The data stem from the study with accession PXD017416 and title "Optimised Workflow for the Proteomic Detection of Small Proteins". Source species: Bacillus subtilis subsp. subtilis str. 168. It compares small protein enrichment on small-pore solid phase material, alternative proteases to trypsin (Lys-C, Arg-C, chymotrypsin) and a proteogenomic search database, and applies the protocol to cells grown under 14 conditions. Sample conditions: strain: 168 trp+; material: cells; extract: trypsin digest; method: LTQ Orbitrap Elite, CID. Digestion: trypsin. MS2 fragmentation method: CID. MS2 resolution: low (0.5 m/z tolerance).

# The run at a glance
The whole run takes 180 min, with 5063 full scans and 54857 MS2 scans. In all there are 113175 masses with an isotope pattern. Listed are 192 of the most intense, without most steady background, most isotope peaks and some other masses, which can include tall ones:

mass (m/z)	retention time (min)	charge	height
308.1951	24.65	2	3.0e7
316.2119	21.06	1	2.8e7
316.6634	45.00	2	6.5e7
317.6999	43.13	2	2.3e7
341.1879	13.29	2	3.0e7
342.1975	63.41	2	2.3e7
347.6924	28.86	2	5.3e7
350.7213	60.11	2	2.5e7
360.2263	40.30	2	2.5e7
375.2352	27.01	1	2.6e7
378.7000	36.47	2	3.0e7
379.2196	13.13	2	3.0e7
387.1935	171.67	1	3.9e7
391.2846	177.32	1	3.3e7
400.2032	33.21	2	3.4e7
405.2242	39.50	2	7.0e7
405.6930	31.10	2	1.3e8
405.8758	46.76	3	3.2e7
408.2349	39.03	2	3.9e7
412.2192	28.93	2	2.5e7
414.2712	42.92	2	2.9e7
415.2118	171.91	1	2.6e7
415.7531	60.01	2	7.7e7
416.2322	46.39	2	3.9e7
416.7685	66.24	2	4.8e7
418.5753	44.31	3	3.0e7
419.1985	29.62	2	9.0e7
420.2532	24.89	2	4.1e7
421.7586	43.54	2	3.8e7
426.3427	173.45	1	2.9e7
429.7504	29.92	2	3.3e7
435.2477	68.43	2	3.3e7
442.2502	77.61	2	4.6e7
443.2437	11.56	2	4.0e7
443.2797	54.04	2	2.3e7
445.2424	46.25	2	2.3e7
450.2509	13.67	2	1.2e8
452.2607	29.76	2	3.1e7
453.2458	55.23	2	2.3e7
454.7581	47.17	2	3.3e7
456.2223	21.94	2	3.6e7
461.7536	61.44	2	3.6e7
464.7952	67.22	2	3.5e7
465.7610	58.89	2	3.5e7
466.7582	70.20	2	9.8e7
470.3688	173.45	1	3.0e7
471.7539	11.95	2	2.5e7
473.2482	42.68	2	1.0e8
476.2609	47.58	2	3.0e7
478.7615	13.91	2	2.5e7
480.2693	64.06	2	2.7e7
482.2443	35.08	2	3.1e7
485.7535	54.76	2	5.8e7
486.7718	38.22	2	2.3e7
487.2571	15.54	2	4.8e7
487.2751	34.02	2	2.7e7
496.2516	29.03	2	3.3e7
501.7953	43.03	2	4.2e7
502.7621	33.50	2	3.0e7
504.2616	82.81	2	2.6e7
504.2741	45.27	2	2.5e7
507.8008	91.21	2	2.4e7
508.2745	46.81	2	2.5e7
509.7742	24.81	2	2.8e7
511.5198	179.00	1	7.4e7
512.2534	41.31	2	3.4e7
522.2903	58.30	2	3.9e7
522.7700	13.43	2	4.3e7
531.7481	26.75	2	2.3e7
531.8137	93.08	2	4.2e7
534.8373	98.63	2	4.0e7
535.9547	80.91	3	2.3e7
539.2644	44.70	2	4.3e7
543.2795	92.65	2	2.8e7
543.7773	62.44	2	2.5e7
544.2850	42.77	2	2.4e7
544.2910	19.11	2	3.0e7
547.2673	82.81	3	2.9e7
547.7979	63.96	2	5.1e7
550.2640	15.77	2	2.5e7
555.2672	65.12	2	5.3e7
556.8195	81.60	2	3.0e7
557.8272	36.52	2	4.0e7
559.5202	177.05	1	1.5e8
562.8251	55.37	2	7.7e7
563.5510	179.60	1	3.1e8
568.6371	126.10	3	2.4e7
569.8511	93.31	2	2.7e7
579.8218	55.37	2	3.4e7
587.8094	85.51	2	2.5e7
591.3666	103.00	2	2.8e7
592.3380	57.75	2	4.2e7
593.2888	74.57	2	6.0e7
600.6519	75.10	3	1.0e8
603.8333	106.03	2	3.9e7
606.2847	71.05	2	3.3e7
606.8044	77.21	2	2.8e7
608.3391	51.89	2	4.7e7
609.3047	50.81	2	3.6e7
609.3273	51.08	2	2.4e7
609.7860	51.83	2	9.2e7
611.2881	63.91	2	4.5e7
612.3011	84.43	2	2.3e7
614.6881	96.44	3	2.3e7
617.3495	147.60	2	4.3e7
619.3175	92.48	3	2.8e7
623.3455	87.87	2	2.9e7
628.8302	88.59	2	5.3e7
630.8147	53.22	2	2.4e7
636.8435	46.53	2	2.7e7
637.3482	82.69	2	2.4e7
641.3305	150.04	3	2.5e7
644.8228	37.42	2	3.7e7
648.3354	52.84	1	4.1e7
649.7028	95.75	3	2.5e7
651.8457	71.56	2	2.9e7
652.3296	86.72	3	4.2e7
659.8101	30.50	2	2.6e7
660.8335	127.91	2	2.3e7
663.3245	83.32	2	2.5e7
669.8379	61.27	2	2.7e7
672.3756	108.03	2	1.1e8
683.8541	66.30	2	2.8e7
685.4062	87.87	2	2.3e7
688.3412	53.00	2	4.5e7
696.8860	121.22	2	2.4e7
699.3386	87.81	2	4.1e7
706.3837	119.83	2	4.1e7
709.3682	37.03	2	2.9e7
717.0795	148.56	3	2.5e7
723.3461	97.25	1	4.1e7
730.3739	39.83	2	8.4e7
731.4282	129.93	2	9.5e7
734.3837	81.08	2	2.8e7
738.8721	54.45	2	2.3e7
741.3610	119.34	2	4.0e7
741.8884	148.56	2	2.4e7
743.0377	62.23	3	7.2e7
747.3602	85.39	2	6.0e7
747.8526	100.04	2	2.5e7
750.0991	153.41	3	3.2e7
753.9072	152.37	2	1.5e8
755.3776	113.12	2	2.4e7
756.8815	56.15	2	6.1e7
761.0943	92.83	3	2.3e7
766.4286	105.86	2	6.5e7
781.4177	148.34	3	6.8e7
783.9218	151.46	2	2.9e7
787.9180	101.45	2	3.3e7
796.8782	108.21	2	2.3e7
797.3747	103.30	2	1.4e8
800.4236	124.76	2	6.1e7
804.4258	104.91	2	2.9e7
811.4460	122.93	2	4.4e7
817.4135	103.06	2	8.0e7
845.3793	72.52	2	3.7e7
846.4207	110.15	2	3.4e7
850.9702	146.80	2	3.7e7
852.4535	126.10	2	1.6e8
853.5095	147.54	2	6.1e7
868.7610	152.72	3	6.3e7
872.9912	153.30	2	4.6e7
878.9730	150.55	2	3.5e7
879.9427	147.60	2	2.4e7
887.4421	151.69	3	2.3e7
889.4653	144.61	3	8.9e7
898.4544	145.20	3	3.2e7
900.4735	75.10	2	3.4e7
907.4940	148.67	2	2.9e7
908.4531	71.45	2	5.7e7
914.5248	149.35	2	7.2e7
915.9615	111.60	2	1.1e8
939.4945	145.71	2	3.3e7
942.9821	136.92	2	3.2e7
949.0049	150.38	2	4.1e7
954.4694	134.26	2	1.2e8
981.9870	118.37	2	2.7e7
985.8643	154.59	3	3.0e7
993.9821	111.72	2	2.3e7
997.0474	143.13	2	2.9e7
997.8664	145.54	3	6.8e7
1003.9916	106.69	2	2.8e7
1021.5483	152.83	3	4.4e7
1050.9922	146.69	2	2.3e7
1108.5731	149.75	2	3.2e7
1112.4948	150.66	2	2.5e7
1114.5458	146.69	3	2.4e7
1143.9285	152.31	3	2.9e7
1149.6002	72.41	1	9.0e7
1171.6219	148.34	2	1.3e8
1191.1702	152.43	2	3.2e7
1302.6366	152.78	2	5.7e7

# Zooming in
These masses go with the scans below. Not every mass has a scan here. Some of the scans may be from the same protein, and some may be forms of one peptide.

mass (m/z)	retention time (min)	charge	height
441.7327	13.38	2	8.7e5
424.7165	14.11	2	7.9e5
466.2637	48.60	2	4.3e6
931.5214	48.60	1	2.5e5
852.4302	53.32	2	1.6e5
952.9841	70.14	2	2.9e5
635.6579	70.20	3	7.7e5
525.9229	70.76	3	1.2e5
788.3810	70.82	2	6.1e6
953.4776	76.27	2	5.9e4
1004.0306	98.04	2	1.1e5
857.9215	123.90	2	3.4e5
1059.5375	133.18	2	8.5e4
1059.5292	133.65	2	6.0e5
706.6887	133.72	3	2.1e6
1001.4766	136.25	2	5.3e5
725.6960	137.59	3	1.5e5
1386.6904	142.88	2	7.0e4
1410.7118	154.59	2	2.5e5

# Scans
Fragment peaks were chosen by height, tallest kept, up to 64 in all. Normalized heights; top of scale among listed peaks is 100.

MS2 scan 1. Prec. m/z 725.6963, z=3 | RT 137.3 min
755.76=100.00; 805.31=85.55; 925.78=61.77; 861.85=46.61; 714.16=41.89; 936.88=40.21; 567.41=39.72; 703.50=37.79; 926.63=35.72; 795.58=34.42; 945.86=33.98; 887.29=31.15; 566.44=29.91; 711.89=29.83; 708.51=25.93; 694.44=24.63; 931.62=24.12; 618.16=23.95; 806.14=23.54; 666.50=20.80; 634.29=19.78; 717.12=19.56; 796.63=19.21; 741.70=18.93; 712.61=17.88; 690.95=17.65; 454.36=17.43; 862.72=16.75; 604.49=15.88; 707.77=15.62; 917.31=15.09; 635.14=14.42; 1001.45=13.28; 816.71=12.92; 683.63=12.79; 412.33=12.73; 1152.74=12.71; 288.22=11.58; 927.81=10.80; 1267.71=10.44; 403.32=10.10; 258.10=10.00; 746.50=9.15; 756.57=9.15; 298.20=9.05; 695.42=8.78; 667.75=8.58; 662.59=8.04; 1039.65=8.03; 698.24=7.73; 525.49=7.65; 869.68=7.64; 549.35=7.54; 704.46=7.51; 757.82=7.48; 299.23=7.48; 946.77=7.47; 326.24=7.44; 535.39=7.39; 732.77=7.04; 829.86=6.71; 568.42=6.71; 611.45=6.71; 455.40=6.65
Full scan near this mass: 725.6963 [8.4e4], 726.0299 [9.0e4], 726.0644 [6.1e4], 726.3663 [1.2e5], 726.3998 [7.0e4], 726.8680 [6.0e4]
Top hit: [+57.0215]-DLFQHPTIEELTQYVER (prob. 70%)
Assigned peaks:
mz,ion
403.32,y3
566.44,y4
694.44,y5
795.58,y6
945.86,y15 2+
698.24,b5
1267.71,b10
634.29,b10 2+
741.70,b12 2+
805.31,b13 2+
887.29,b14 2+
936.88,b15 2+
1001.45,b16 2+
549.35,y4-NH3
690.95,y11 2+ or b11 2+
695.42,y5 iso1
796.63,y6 iso1

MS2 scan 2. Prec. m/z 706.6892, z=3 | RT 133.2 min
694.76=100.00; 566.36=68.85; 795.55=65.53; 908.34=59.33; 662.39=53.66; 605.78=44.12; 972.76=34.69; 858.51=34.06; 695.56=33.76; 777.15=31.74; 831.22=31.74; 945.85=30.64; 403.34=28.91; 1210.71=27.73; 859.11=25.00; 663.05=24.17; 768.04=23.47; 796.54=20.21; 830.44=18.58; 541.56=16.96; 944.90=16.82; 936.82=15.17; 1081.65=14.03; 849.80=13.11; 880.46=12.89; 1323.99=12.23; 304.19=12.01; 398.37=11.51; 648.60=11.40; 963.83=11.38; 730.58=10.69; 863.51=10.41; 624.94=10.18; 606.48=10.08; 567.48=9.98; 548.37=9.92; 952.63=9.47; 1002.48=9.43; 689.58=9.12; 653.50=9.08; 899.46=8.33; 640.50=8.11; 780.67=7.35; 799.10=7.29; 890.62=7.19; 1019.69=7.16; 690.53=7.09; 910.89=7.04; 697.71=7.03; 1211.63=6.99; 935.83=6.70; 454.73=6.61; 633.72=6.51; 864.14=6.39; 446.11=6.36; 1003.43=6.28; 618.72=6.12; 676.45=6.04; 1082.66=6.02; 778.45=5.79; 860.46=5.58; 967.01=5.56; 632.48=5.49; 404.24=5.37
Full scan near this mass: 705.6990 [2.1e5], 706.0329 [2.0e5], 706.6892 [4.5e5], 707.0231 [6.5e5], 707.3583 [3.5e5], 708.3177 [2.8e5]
Top hit: DLFQHPTIEELTQYVER (prob. 99%)
Assigned peaks:
mz,ion
304.19,y2
403.34,y3
566.36,y4
795.55,y6
398.37,y6 2+
640.50,y10 2+
945.85,y15 2+
1002.48,y16 2+
952.63,b8
1081.65,b9
541.56,b9 2+
1210.71,b10
605.78,b10 2+
662.39,b11 2+
777.15,b13 2+
858.51,b14 2+
908.34,b15 2+
972.76,b16 2+
548.37,y4-H2O
676.45,y5-H2O
778.45,y6-NH3
890.62,y7-H2O
1019.69,y8-H2O
730.58,y12-H2O 2+
799.10,y13-H2O 2+
936.82,y15-H2O 2+
653.50,b11-H2O 2+
768.04,b13-H2O 2+
404.24,y3 iso1
567.48,y4 iso1
796.54,y6 iso1
1082.66,b9 iso1
1211.63,b10 iso1

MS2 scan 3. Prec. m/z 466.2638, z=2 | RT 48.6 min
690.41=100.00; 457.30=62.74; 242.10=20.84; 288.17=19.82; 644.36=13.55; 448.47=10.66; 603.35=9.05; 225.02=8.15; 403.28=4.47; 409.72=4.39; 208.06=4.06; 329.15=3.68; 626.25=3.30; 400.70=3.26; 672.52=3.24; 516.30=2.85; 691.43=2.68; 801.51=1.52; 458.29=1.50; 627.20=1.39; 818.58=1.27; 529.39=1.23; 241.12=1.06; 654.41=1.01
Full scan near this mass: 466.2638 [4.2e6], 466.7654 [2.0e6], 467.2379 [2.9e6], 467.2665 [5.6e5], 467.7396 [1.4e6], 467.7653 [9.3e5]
Top hit: LQSSLDLR (prob. 99%)
Assigned peaks:
mz,ion
288.17,y2
403.28,y3
516.30,y4
603.35,y5
690.41,y6
409.72,y7 2+
242.10,b2
329.15,b3
529.39,b5
644.36,b6
672.52,y6-H2O
400.70,y7-H2O 2+
225.02,b2-NH3
626.25,b6-H2O
457.30,p-H2O 2+
627.20,b6-H2O iso1
691.43,y6 iso1

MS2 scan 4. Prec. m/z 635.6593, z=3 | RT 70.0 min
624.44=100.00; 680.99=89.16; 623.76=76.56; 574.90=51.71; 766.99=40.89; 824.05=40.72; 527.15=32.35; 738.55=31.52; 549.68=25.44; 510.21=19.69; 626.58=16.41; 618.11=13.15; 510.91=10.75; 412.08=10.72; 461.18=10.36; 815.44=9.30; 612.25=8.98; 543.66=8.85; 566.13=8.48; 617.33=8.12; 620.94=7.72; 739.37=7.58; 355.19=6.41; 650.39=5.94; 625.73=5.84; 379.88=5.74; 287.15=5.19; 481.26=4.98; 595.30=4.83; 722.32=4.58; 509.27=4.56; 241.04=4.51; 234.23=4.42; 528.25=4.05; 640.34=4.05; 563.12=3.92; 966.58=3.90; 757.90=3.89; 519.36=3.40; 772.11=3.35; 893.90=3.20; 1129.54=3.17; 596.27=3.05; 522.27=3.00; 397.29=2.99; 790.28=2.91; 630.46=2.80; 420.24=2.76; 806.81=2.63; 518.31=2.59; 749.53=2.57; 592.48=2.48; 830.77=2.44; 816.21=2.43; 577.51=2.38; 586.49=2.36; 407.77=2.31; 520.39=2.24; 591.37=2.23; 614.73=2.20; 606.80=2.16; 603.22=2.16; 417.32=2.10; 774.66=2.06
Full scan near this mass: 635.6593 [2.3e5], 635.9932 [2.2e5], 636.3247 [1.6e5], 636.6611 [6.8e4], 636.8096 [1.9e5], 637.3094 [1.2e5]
Top hit: EENGDIVQVYKPIGESK (prob. 99%)
Assigned peaks:
mz,ion
234.23,y2
420.24,y4
630.46,y6
461.18,y8 2+
510.91,y9 2+
574.90,y10 2+
624.44,y11 2+
680.99,y12 2+
738.55,y13 2+
766.99,y14 2+
824.05,y15 2+
549.68,y15 3+
772.11,b14 2+
612.25,y6-H2O
241.04,b2-H2O
355.19,b3-H2O
412.08,b4-H2O
527.15,b5-H2O
640.34,b6-H2O
1129.54,b10-H2O

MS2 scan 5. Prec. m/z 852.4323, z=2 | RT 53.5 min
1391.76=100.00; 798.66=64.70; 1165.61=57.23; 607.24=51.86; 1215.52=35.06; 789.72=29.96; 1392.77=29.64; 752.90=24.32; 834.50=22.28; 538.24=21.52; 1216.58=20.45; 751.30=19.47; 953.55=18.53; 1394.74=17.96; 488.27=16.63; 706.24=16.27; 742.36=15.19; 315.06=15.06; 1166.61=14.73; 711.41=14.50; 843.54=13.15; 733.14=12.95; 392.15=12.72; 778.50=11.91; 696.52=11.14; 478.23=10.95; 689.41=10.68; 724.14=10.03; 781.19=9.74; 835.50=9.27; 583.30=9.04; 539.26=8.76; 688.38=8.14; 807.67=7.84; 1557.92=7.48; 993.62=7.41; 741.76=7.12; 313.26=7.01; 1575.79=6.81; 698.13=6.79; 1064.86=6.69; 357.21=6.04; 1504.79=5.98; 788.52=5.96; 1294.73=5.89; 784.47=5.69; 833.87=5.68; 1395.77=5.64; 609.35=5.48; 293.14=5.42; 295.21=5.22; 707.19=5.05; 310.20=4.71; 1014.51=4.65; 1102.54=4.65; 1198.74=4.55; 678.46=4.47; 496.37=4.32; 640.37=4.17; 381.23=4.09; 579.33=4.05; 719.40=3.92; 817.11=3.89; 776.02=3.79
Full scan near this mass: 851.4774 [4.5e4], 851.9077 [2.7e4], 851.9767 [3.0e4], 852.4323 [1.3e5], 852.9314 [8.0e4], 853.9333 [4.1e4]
Top hit: KALPEPDIEAGSGEYK (prob. 99%)
Assigned peaks:
mz,ion
310.20,y2
496.37,y4
583.30,y5
640.37,y6
711.41,y7
953.55,y9
1165.61,y11
1294.73,y12
1391.76,y13
696.52,y13 2+
1504.79,y14
752.90,y14 2+
1575.79,y15
788.52,y15 2+
313.26,b3
993.62,b9
1394.74,b14
293.14,y2-NH3
478.23,y4-H2O
295.21,b3-H2O
843.54,p-H2O 2+
1166.61,y11 iso1
1392.77,y13 iso1
1395.77,b14 iso1

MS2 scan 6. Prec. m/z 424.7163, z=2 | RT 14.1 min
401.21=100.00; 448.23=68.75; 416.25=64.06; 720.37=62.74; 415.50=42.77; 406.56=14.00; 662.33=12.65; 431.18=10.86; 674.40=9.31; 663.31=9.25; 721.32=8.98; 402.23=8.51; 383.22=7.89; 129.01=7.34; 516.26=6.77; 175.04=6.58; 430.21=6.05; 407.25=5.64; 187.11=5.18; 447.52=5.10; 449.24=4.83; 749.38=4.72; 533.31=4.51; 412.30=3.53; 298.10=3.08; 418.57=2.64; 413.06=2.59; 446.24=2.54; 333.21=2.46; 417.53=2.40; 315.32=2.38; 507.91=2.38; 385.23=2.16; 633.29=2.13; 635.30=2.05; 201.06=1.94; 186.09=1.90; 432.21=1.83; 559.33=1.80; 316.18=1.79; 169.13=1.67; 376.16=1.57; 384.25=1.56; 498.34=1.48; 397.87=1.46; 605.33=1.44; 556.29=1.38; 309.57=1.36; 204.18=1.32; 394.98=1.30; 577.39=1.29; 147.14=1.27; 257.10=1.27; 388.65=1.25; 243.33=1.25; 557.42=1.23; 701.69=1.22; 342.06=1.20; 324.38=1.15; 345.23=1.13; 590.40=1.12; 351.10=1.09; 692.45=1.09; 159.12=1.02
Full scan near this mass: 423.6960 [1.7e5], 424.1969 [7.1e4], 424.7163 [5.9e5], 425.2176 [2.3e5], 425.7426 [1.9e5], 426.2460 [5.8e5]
Top hit: KGFDPER (prob. 99%)
Assigned peaks:
mz,ion
175.04,y1
401.21,y3
516.26,y4
663.31,y5
720.37,y6
333.21,b3
448.23,b4
674.40,b6
383.22,y3-H2O
315.32,b3-H2O
430.21,b4-H2O
431.18,b4-NH3
415.50,p-H2O 2+
384.25,y3-H2O iso1
402.23,y3 iso1
432.21,b4-NH3 iso1
449.24,b4 iso1
721.32,y6 iso1

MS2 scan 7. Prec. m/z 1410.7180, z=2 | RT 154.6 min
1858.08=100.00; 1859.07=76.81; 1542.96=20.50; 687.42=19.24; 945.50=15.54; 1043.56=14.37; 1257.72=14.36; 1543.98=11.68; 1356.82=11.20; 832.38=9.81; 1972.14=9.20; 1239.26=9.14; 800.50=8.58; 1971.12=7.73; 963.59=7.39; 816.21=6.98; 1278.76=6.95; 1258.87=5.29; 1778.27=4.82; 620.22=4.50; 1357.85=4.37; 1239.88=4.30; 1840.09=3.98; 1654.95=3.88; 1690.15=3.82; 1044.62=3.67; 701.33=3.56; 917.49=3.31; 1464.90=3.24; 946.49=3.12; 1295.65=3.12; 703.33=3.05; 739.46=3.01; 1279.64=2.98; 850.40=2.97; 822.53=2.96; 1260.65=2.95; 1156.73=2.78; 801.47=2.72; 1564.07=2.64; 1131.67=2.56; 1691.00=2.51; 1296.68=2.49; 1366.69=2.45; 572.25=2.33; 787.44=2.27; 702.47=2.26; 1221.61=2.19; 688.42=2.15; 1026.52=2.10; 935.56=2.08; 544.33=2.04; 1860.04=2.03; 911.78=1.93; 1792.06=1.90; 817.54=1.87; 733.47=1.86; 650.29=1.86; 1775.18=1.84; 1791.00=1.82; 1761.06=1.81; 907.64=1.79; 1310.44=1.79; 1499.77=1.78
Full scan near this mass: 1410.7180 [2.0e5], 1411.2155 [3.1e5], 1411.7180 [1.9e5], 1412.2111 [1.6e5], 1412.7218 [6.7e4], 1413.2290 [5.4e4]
Top hit: ETLPDYMIPAFWVTLNELPVTAN[+0.9840]GK (prob. 90%)
Assigned peaks:
mz,ion
687.42,y7
800.50,y8
1043.56,y10
1156.73,y11
1257.72,y12
1356.82,y13
1542.96,y14
1858.08,y17
1971.12,y18
1239.26,y22 2+
850.40,b7
963.59,b8
1131.67,b10
1278.76,b11
1464.90,b12
1026.52,y10-NH3
1840.09,y17-H2O
701.33,b6-H2O
832.38,b7-H2O
945.50,b8-H2O
1260.65,b11-H2O
822.53,a7
935.56,a8
688.42,y7 iso1
801.47,y8 iso1
1044.62,y10 iso1
1258.87,y12 iso1
1279.64,b11 iso1
1357.85,y13 iso1
1543.98,y14 iso1
1859.07,y17 iso1
1972.14,y18 iso1

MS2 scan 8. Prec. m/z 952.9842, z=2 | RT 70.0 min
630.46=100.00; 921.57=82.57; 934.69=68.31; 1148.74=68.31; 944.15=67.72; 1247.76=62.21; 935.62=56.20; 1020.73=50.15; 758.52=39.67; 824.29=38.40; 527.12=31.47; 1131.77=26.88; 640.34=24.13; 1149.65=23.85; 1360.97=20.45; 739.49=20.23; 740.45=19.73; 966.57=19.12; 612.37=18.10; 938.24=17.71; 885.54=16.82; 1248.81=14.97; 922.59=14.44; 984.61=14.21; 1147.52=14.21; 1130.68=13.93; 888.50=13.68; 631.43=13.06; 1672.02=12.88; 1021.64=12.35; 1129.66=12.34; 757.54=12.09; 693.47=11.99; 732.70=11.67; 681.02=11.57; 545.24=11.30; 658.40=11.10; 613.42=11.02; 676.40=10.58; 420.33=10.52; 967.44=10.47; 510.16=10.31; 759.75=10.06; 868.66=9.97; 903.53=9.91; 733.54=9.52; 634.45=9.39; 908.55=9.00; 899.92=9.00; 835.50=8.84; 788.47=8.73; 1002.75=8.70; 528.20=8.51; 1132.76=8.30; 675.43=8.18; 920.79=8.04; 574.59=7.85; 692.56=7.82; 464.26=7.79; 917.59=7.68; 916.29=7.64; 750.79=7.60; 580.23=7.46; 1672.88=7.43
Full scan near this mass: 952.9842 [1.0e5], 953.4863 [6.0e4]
Same neutral mass as scan 4, in a different charge state and at about the same time. Shared peaks include scan 4's y4, y6, y12 2+ and y15 2+.
Top hit: EENGDIVQVYKPIGESK (prob. 99%)
Assigned peaks:
mz,ion
420.33,y4
630.46,y6
758.52,y7
921.57,y8
1020.73,y9
1148.74,y10
1247.76,y11
1360.97,y12
681.02,y12 2+
824.29,y15 2+
888.50,y16 2+
545.24,b5
658.40,b6
757.54,b7
885.54,b8
984.61,b9
1147.52,b10
1672.02,b15
612.37,y6-H2O
640.34,b6-H2O
739.49,b7-H2O
966.57,b9-H2O
1129.66,b10-H2O
1130.68,y10-H2O or b10-NH3
944.15,p-H2O 2+
631.43,y6 iso1
922.59,y8 iso1
967.44,b9-H2O iso1
1021.64,y9 iso1
1149.65,y10 iso1
1248.81,y11 iso1
1672.88,b15 iso1

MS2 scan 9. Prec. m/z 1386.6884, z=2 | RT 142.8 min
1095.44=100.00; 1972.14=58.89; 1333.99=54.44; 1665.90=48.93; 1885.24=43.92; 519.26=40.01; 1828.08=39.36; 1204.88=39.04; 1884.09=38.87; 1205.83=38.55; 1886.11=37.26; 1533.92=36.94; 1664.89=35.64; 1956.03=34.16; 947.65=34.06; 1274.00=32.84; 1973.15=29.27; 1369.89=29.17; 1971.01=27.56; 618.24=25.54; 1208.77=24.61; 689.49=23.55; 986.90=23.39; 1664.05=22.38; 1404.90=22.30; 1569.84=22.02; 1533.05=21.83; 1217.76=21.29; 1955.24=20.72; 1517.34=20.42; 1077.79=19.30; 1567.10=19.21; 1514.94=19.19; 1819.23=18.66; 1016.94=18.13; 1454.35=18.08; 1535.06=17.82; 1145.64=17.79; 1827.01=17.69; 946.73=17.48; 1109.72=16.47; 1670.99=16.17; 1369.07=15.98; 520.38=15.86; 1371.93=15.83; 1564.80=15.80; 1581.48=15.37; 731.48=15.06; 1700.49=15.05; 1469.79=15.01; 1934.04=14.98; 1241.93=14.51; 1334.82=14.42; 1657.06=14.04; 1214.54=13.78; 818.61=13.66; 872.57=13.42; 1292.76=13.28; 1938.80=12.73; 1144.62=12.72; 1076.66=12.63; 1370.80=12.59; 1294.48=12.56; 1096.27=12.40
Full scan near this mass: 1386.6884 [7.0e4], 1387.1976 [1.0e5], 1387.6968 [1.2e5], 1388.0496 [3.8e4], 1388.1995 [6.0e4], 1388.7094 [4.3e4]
Top hit: ILLEDFASGYMQAEKEESLVFPQK (prob. 99%)
Assigned peaks:
mz,ion
519.26,y4
818.61,y7
947.65,y8
1076.66,y9
1204.88,y10
1333.99,y11
1404.90,y12
1533.05,y13
1664.05,y14
1827.01,y15
1884.09,y16
1971.01,y17
1095.44,y19 2+
1274.00,y22 2+
946.73,b9
1109.72,b10
1955.24,b17
1514.94,y13-H2O
731.48,b6 or y6
520.38,y4 iso1
1334.82,y11 iso1
1885.24,y16 iso1

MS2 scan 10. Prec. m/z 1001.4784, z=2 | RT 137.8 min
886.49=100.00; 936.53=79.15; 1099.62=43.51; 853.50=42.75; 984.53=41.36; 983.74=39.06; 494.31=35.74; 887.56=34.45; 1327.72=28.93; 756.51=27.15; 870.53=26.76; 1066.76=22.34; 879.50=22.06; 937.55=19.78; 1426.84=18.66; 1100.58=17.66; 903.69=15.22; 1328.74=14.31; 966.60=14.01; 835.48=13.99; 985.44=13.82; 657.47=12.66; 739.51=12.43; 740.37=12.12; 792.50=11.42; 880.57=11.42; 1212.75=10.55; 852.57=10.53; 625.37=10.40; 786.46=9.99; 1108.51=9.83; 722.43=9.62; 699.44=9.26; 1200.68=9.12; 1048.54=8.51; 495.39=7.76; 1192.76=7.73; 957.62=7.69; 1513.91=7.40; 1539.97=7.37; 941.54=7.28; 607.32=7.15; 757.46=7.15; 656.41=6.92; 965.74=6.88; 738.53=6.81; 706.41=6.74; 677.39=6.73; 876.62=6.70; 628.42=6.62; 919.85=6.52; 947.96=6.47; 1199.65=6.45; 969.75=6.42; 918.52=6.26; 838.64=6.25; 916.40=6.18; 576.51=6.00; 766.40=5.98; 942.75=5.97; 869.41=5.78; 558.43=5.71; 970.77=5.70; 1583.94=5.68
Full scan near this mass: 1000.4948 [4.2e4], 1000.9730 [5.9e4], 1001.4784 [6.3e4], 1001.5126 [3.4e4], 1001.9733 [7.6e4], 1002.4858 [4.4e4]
Top hit: VSFEIVDLYGSDEEMLR (prob. 99%)
Assigned peaks:
mz,ion
677.39,y5
792.50,y6
879.50,y7
936.53,y8
1099.62,y9
1212.75,y10
1327.72,y11
1426.84,y12
1539.97,y13
576.51,b5
903.69,b8
1066.76,b9
1583.94,b14
918.52,y8-H2O
558.43,b5-H2O
657.47,b6-H2O
1192.76,b11-H2O
880.57,y7 iso1
937.55,y8 iso1
1100.58,y9 iso1
1328.74,y11 iso1

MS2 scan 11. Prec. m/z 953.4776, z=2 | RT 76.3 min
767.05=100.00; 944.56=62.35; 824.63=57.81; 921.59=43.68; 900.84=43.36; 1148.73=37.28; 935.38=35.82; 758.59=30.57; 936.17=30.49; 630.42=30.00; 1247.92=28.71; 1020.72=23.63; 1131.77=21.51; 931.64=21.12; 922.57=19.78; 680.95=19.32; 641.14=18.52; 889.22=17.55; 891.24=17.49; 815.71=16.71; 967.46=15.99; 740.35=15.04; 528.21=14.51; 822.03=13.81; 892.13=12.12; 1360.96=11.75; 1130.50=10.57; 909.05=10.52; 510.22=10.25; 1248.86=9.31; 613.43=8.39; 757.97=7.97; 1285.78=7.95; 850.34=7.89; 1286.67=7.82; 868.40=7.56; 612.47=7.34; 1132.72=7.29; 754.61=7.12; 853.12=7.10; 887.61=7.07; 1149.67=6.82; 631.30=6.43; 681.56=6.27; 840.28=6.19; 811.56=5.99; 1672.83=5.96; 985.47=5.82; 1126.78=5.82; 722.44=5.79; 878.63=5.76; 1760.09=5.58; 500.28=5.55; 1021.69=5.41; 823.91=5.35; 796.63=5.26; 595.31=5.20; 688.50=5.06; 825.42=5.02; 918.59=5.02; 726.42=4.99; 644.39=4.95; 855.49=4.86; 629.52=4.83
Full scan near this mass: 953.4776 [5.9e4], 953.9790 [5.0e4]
Against scan 4, this peptide measures about 0.98 Da heavier. Recurring here: that scan's y6, y12 2+ and y14 2+.
Top hit: EEN[+0.9840]GDIVQVYKPIGESK (prob. 98%)
Assigned peaks:
mz,ion
630.42,y6
758.59,y7
921.59,y8
1020.72,y9
1148.73,y10
1247.92,y11
1360.96,y12
680.95,y12 2+
767.05,y14 2+
824.63,y15 2+
889.22,y16 2+
985.47,b9
1672.83,b15
612.47,y6-H2O
613.43,y6-NH3
1131.77,y10-NH3
815.71,y15-H2O 2+
528.21,b5-H2O
740.35,b7-H2O
868.40,b8-H2O
967.46,b9-H2O
1130.50,b10-H2O
944.56,p-H2O 2+
922.57,y8 iso1
1021.69,y9 iso1
1132.72,y10-NH3 iso1
1149.67,y10 iso1
1248.86,y11 iso1

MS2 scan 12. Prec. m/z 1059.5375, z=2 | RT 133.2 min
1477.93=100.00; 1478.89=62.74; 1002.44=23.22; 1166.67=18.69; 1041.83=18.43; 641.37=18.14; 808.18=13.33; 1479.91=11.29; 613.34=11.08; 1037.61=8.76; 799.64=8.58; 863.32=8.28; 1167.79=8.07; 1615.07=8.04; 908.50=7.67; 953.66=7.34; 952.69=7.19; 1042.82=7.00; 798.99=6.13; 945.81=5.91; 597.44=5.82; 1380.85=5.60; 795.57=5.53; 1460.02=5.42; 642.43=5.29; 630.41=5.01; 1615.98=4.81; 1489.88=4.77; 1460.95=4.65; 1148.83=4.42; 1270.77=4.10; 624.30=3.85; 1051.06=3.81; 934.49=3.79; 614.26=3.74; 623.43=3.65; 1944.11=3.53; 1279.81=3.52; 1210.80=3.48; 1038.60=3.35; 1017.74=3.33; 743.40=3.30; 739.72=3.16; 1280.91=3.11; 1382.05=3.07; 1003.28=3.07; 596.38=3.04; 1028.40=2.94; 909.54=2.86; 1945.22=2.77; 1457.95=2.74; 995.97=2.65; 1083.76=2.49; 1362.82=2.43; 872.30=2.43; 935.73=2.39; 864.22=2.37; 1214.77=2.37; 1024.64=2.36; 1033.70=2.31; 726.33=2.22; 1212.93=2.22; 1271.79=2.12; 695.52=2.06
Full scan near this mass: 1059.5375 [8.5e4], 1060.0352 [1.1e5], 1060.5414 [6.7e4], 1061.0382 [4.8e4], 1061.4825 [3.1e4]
Same neutral mass as scan 2, in a different charge state and at about the same time. Recurring here: scan 2's b8, b10, y6, y15 2+ and y16 2+.
Top hit: DLFQHPTIEELTQYVER (prob. 90%)
Assigned peaks:
mz,ion
795.57,y6
908.50,y7
1037.61,y8
1166.67,y9
1279.81,y10
1380.85,y11
1477.93,y12
739.72,y12 2+
1615.07,y13
808.18,y13 2+
872.30,y14 2+
945.81,y15 2+
1002.44,y16 2+
641.37,b5
952.69,b8
1210.80,b10
1944.11,b16
1148.83,y9-H2O
1362.82,y11-H2O
1460.02,y12-H2O
863.32,y14-H2O 2+
623.43,b5-H2O
624.30,b5-NH3
934.49,b8-H2O
613.34,a5
642.43,b5 iso1
909.54,y7 iso1
1038.60,y8 iso1
1167.79,y9 iso1
1280.91,y10 iso1
1382.05,y11 iso1
1478.89,y12 iso1
1615.98,y13 iso1
1945.22,b16 iso1

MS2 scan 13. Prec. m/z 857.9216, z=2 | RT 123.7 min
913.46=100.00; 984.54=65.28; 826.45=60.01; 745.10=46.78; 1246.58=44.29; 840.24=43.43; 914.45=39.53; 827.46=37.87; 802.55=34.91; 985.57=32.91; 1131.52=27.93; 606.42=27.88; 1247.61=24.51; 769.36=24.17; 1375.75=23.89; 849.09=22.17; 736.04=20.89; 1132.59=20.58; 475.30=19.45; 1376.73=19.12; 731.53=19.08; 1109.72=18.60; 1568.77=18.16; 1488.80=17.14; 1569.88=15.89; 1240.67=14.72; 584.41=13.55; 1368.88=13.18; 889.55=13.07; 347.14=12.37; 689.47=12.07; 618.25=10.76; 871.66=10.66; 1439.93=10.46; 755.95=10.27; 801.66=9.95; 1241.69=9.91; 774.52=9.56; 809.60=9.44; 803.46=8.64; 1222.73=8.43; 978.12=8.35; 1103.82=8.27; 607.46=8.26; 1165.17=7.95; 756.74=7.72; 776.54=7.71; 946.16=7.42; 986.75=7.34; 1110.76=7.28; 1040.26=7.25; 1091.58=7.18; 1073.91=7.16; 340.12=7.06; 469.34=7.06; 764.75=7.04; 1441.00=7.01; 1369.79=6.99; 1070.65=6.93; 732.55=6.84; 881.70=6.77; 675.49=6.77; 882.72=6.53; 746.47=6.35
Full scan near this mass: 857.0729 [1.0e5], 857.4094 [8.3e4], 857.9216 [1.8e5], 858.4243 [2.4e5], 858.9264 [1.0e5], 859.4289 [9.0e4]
Compared with scan 9, this peptide measures about 1057.53 Da lighter. Recurring here: that scan's b10. Shifted by that mass: that scan's y12 to 347.14 (y3 here), y13 to 475.30 (y4 here), y14 to 606.42 (y5 here), y15 to 769.36 (y6 here), y16 to 826.45 (y7 here).
Top hit: ILLEDFASGYMQAEK (prob. 99%)
Assigned peaks:
mz,ion
347.14,y3
475.30,y4
606.42,y5
769.36,y6
826.45,y7
913.46,y8
984.54,y9
1131.52,y10
1246.58,y11
1375.75,y12
1488.80,y13
745.10,y13 2+
801.66,y14 2+
469.34,b4
584.41,b5
731.53,b6
802.55,b7
889.55,b8
1109.72,b10
1240.67,b11
1368.88,b12
1568.77,b14
736.04,y13-H2O 2+
1091.58,b10-H2O
1222.73,b11-H2O
774.52,a7
849.09,p-H2O 2+
607.46,y5 iso1
732.55,b6 iso1
803.46,b7 iso1
827.46,y7 iso1
914.45,y8 iso1
985.57,y9 iso1
1110.76,b10 iso1
1132.59,y10 iso1
1241.69,b11 iso1
1247.61,y11 iso1
1369.79,b12 iso1
1376.73,y12 iso1
1569.88,b14 iso1

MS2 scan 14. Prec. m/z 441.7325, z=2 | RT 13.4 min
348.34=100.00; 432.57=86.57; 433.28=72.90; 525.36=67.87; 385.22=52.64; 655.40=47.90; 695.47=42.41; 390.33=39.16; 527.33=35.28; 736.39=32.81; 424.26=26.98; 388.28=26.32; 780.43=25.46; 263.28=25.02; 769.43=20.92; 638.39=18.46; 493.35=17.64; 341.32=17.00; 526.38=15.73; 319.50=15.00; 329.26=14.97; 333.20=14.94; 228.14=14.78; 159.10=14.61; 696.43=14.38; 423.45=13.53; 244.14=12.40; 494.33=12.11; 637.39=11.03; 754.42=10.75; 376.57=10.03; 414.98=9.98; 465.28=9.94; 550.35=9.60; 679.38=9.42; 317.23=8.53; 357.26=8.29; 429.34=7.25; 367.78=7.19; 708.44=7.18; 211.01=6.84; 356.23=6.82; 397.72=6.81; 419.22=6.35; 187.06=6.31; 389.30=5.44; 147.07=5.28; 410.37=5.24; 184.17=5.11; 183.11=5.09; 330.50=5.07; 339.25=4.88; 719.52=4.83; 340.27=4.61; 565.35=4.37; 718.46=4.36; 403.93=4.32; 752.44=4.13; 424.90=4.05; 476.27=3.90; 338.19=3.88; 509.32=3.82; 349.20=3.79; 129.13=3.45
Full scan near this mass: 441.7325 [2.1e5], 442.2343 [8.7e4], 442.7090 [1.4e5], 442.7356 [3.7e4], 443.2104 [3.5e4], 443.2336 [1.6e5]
Top hit: LNQHGWK (prob. 99%)
Assigned peaks:
mz,ion
147.07,y1
333.20,y2
390.33,y3
527.33,y4
655.40,y5
769.43,y6
385.22,y6 2+
228.14,b2
356.23,b3
493.35,b4
550.35,b5
736.39,b6
129.13,y1-H2O
509.32,y4-H2O
637.39,y5-H2O
638.39,y5-NH3
752.44,y6-NH3
338.19,b3-H2O
339.25,b3-NH3
476.27,b4-NH3
718.46,b6-H2O
465.28,a4
708.44,a6
432.57,p-H2O 2+
159.10,Imm-W

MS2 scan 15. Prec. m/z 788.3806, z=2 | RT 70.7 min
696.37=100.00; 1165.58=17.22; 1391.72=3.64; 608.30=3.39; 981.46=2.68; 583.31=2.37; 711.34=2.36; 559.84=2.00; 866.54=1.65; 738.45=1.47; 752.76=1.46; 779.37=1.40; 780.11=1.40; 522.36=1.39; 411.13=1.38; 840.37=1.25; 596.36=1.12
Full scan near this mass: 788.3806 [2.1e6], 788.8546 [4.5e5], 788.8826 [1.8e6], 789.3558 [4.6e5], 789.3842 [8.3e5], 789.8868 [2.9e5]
Compared with scan 5, the neutral mass is about 128.10 Da lighter. Recurring here: that scan's y5, y7, y11, y13 and y13 2+.
Top hit: ALPEPDIEAGSGEYK (prob. 90%)
Assigned peaks:
mz,ion
583.31,y5
711.34,y7
1165.58,y11
1391.72,y13
696.37,y13 2+

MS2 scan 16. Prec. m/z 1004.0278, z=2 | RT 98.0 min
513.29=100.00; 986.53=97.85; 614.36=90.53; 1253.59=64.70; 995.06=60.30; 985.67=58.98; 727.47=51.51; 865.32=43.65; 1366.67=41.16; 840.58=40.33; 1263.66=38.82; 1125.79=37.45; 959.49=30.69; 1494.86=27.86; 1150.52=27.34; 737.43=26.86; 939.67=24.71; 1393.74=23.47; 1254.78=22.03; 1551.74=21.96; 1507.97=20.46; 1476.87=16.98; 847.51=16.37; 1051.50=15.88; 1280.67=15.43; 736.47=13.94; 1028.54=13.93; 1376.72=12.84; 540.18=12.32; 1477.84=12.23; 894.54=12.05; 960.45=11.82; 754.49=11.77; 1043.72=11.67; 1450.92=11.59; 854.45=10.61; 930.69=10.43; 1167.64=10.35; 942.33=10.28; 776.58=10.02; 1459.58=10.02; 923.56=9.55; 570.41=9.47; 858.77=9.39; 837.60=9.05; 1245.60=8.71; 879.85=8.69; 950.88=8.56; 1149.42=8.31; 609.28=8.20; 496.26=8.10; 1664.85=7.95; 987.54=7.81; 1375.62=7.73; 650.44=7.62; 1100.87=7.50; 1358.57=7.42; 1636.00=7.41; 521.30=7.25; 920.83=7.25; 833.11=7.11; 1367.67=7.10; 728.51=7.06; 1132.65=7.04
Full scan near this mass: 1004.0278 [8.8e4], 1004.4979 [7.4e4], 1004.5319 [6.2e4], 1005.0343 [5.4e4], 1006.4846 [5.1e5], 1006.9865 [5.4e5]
Top hit: [+57.0215]-QADQGPVEGEVILTPIQR (prob. 35%); else QAD[+57.0215]QGPVEGEVILTPIQR (prob. 15%)
Assigned peaks (best match):
mz,ion
513.29,y4
614.36,y5
727.47,y6
840.58,y7
939.67,y8
1125.79,y10
1254.78,y11
1450.92,y13
1507.97,y14
754.49,y14 2+
1636.00,y15
1167.64,b11
1280.67,b12
1393.74,b13
1494.86,b14
496.26,y4-NH3
540.18,b5-NH3
736.47,b7-NH3
1051.50,b10-NH3
1150.52,b11-NH3
1263.66,b12-NH3
1375.62,b13-H2O
1376.72,b13-NH3
1476.87,b14-H2O
854.45,a8
995.06,p-H2O 2+
728.51,y6 iso1
1477.84,b14-H2O iso1

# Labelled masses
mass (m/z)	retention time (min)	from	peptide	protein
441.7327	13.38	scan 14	LNQHGWK	srfAB (or a close relative)
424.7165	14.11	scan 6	KGFDPER	srfAB (or a close relative)
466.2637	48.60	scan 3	LQSSLDLR	srfAB
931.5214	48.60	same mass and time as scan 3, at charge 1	LQSSLDLR	srfAB
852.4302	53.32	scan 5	KALPEPDIEAGSGEYK	srfAB (or a close relative)
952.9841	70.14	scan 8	EENGDIVQVYKPIGESK	srfAB
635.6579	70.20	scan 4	EENGDIVQVYKPIGESK	srfAB
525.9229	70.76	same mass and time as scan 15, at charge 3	ALPEPDIEAGSGEYK	srfAB (or a close relative)
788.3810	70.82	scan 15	ALPEPDIEAGSGEYK	srfAB (or a close relative)
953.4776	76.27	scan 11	EEN[+0.9840]GDIVQVYKPIGESK	srfAB
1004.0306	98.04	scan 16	[+57.0215]-QADQGPVEGEVILTPIQR (only a guess)	srfAB (or a close relative), if the peptide is right
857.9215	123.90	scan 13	ILLEDFASGYMQAEK	srfAB
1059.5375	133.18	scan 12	DLFQHPTIEELTQYVER	srfAB (or a close relative)
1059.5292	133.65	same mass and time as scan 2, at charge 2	DLFQHPTIEELTQYVER	srfAB (or a close relative)
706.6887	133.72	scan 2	DLFQHPTIEELTQYVER	srfAB (or a close relative)
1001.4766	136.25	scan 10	VSFEIVDLYGSDEEMLR	srfAB
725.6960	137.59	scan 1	[+57.0215]-DLFQHPTIEELTQYVER (uncertain)	srfAB (or a close relative), if the peptide is right
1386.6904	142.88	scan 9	ILLEDFASGYMQAEKEESLVFPQK	srfAB
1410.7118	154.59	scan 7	ETLPDYMIPAFWVTLNELPVTAN[+0.9840]GK	srfAB (or a close relative)

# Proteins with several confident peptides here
- Scans 2, 3, 4, 5, 6, 7, 8, 9, 10, 11, 12, 13, 14 and 15: 11 peptides of Surfactin synthase subunit 2 (srfAB, Q04747). These scans cover residues 2990-3014, 3018-3033, 3079-3085, 3090-3106, 3151-3157, 3178-3211, 3221-3228 and 3262-3285 of its 3583 residues. 6 of the peptides could also come from a close relative. Scans 1 and 16 may belong here too.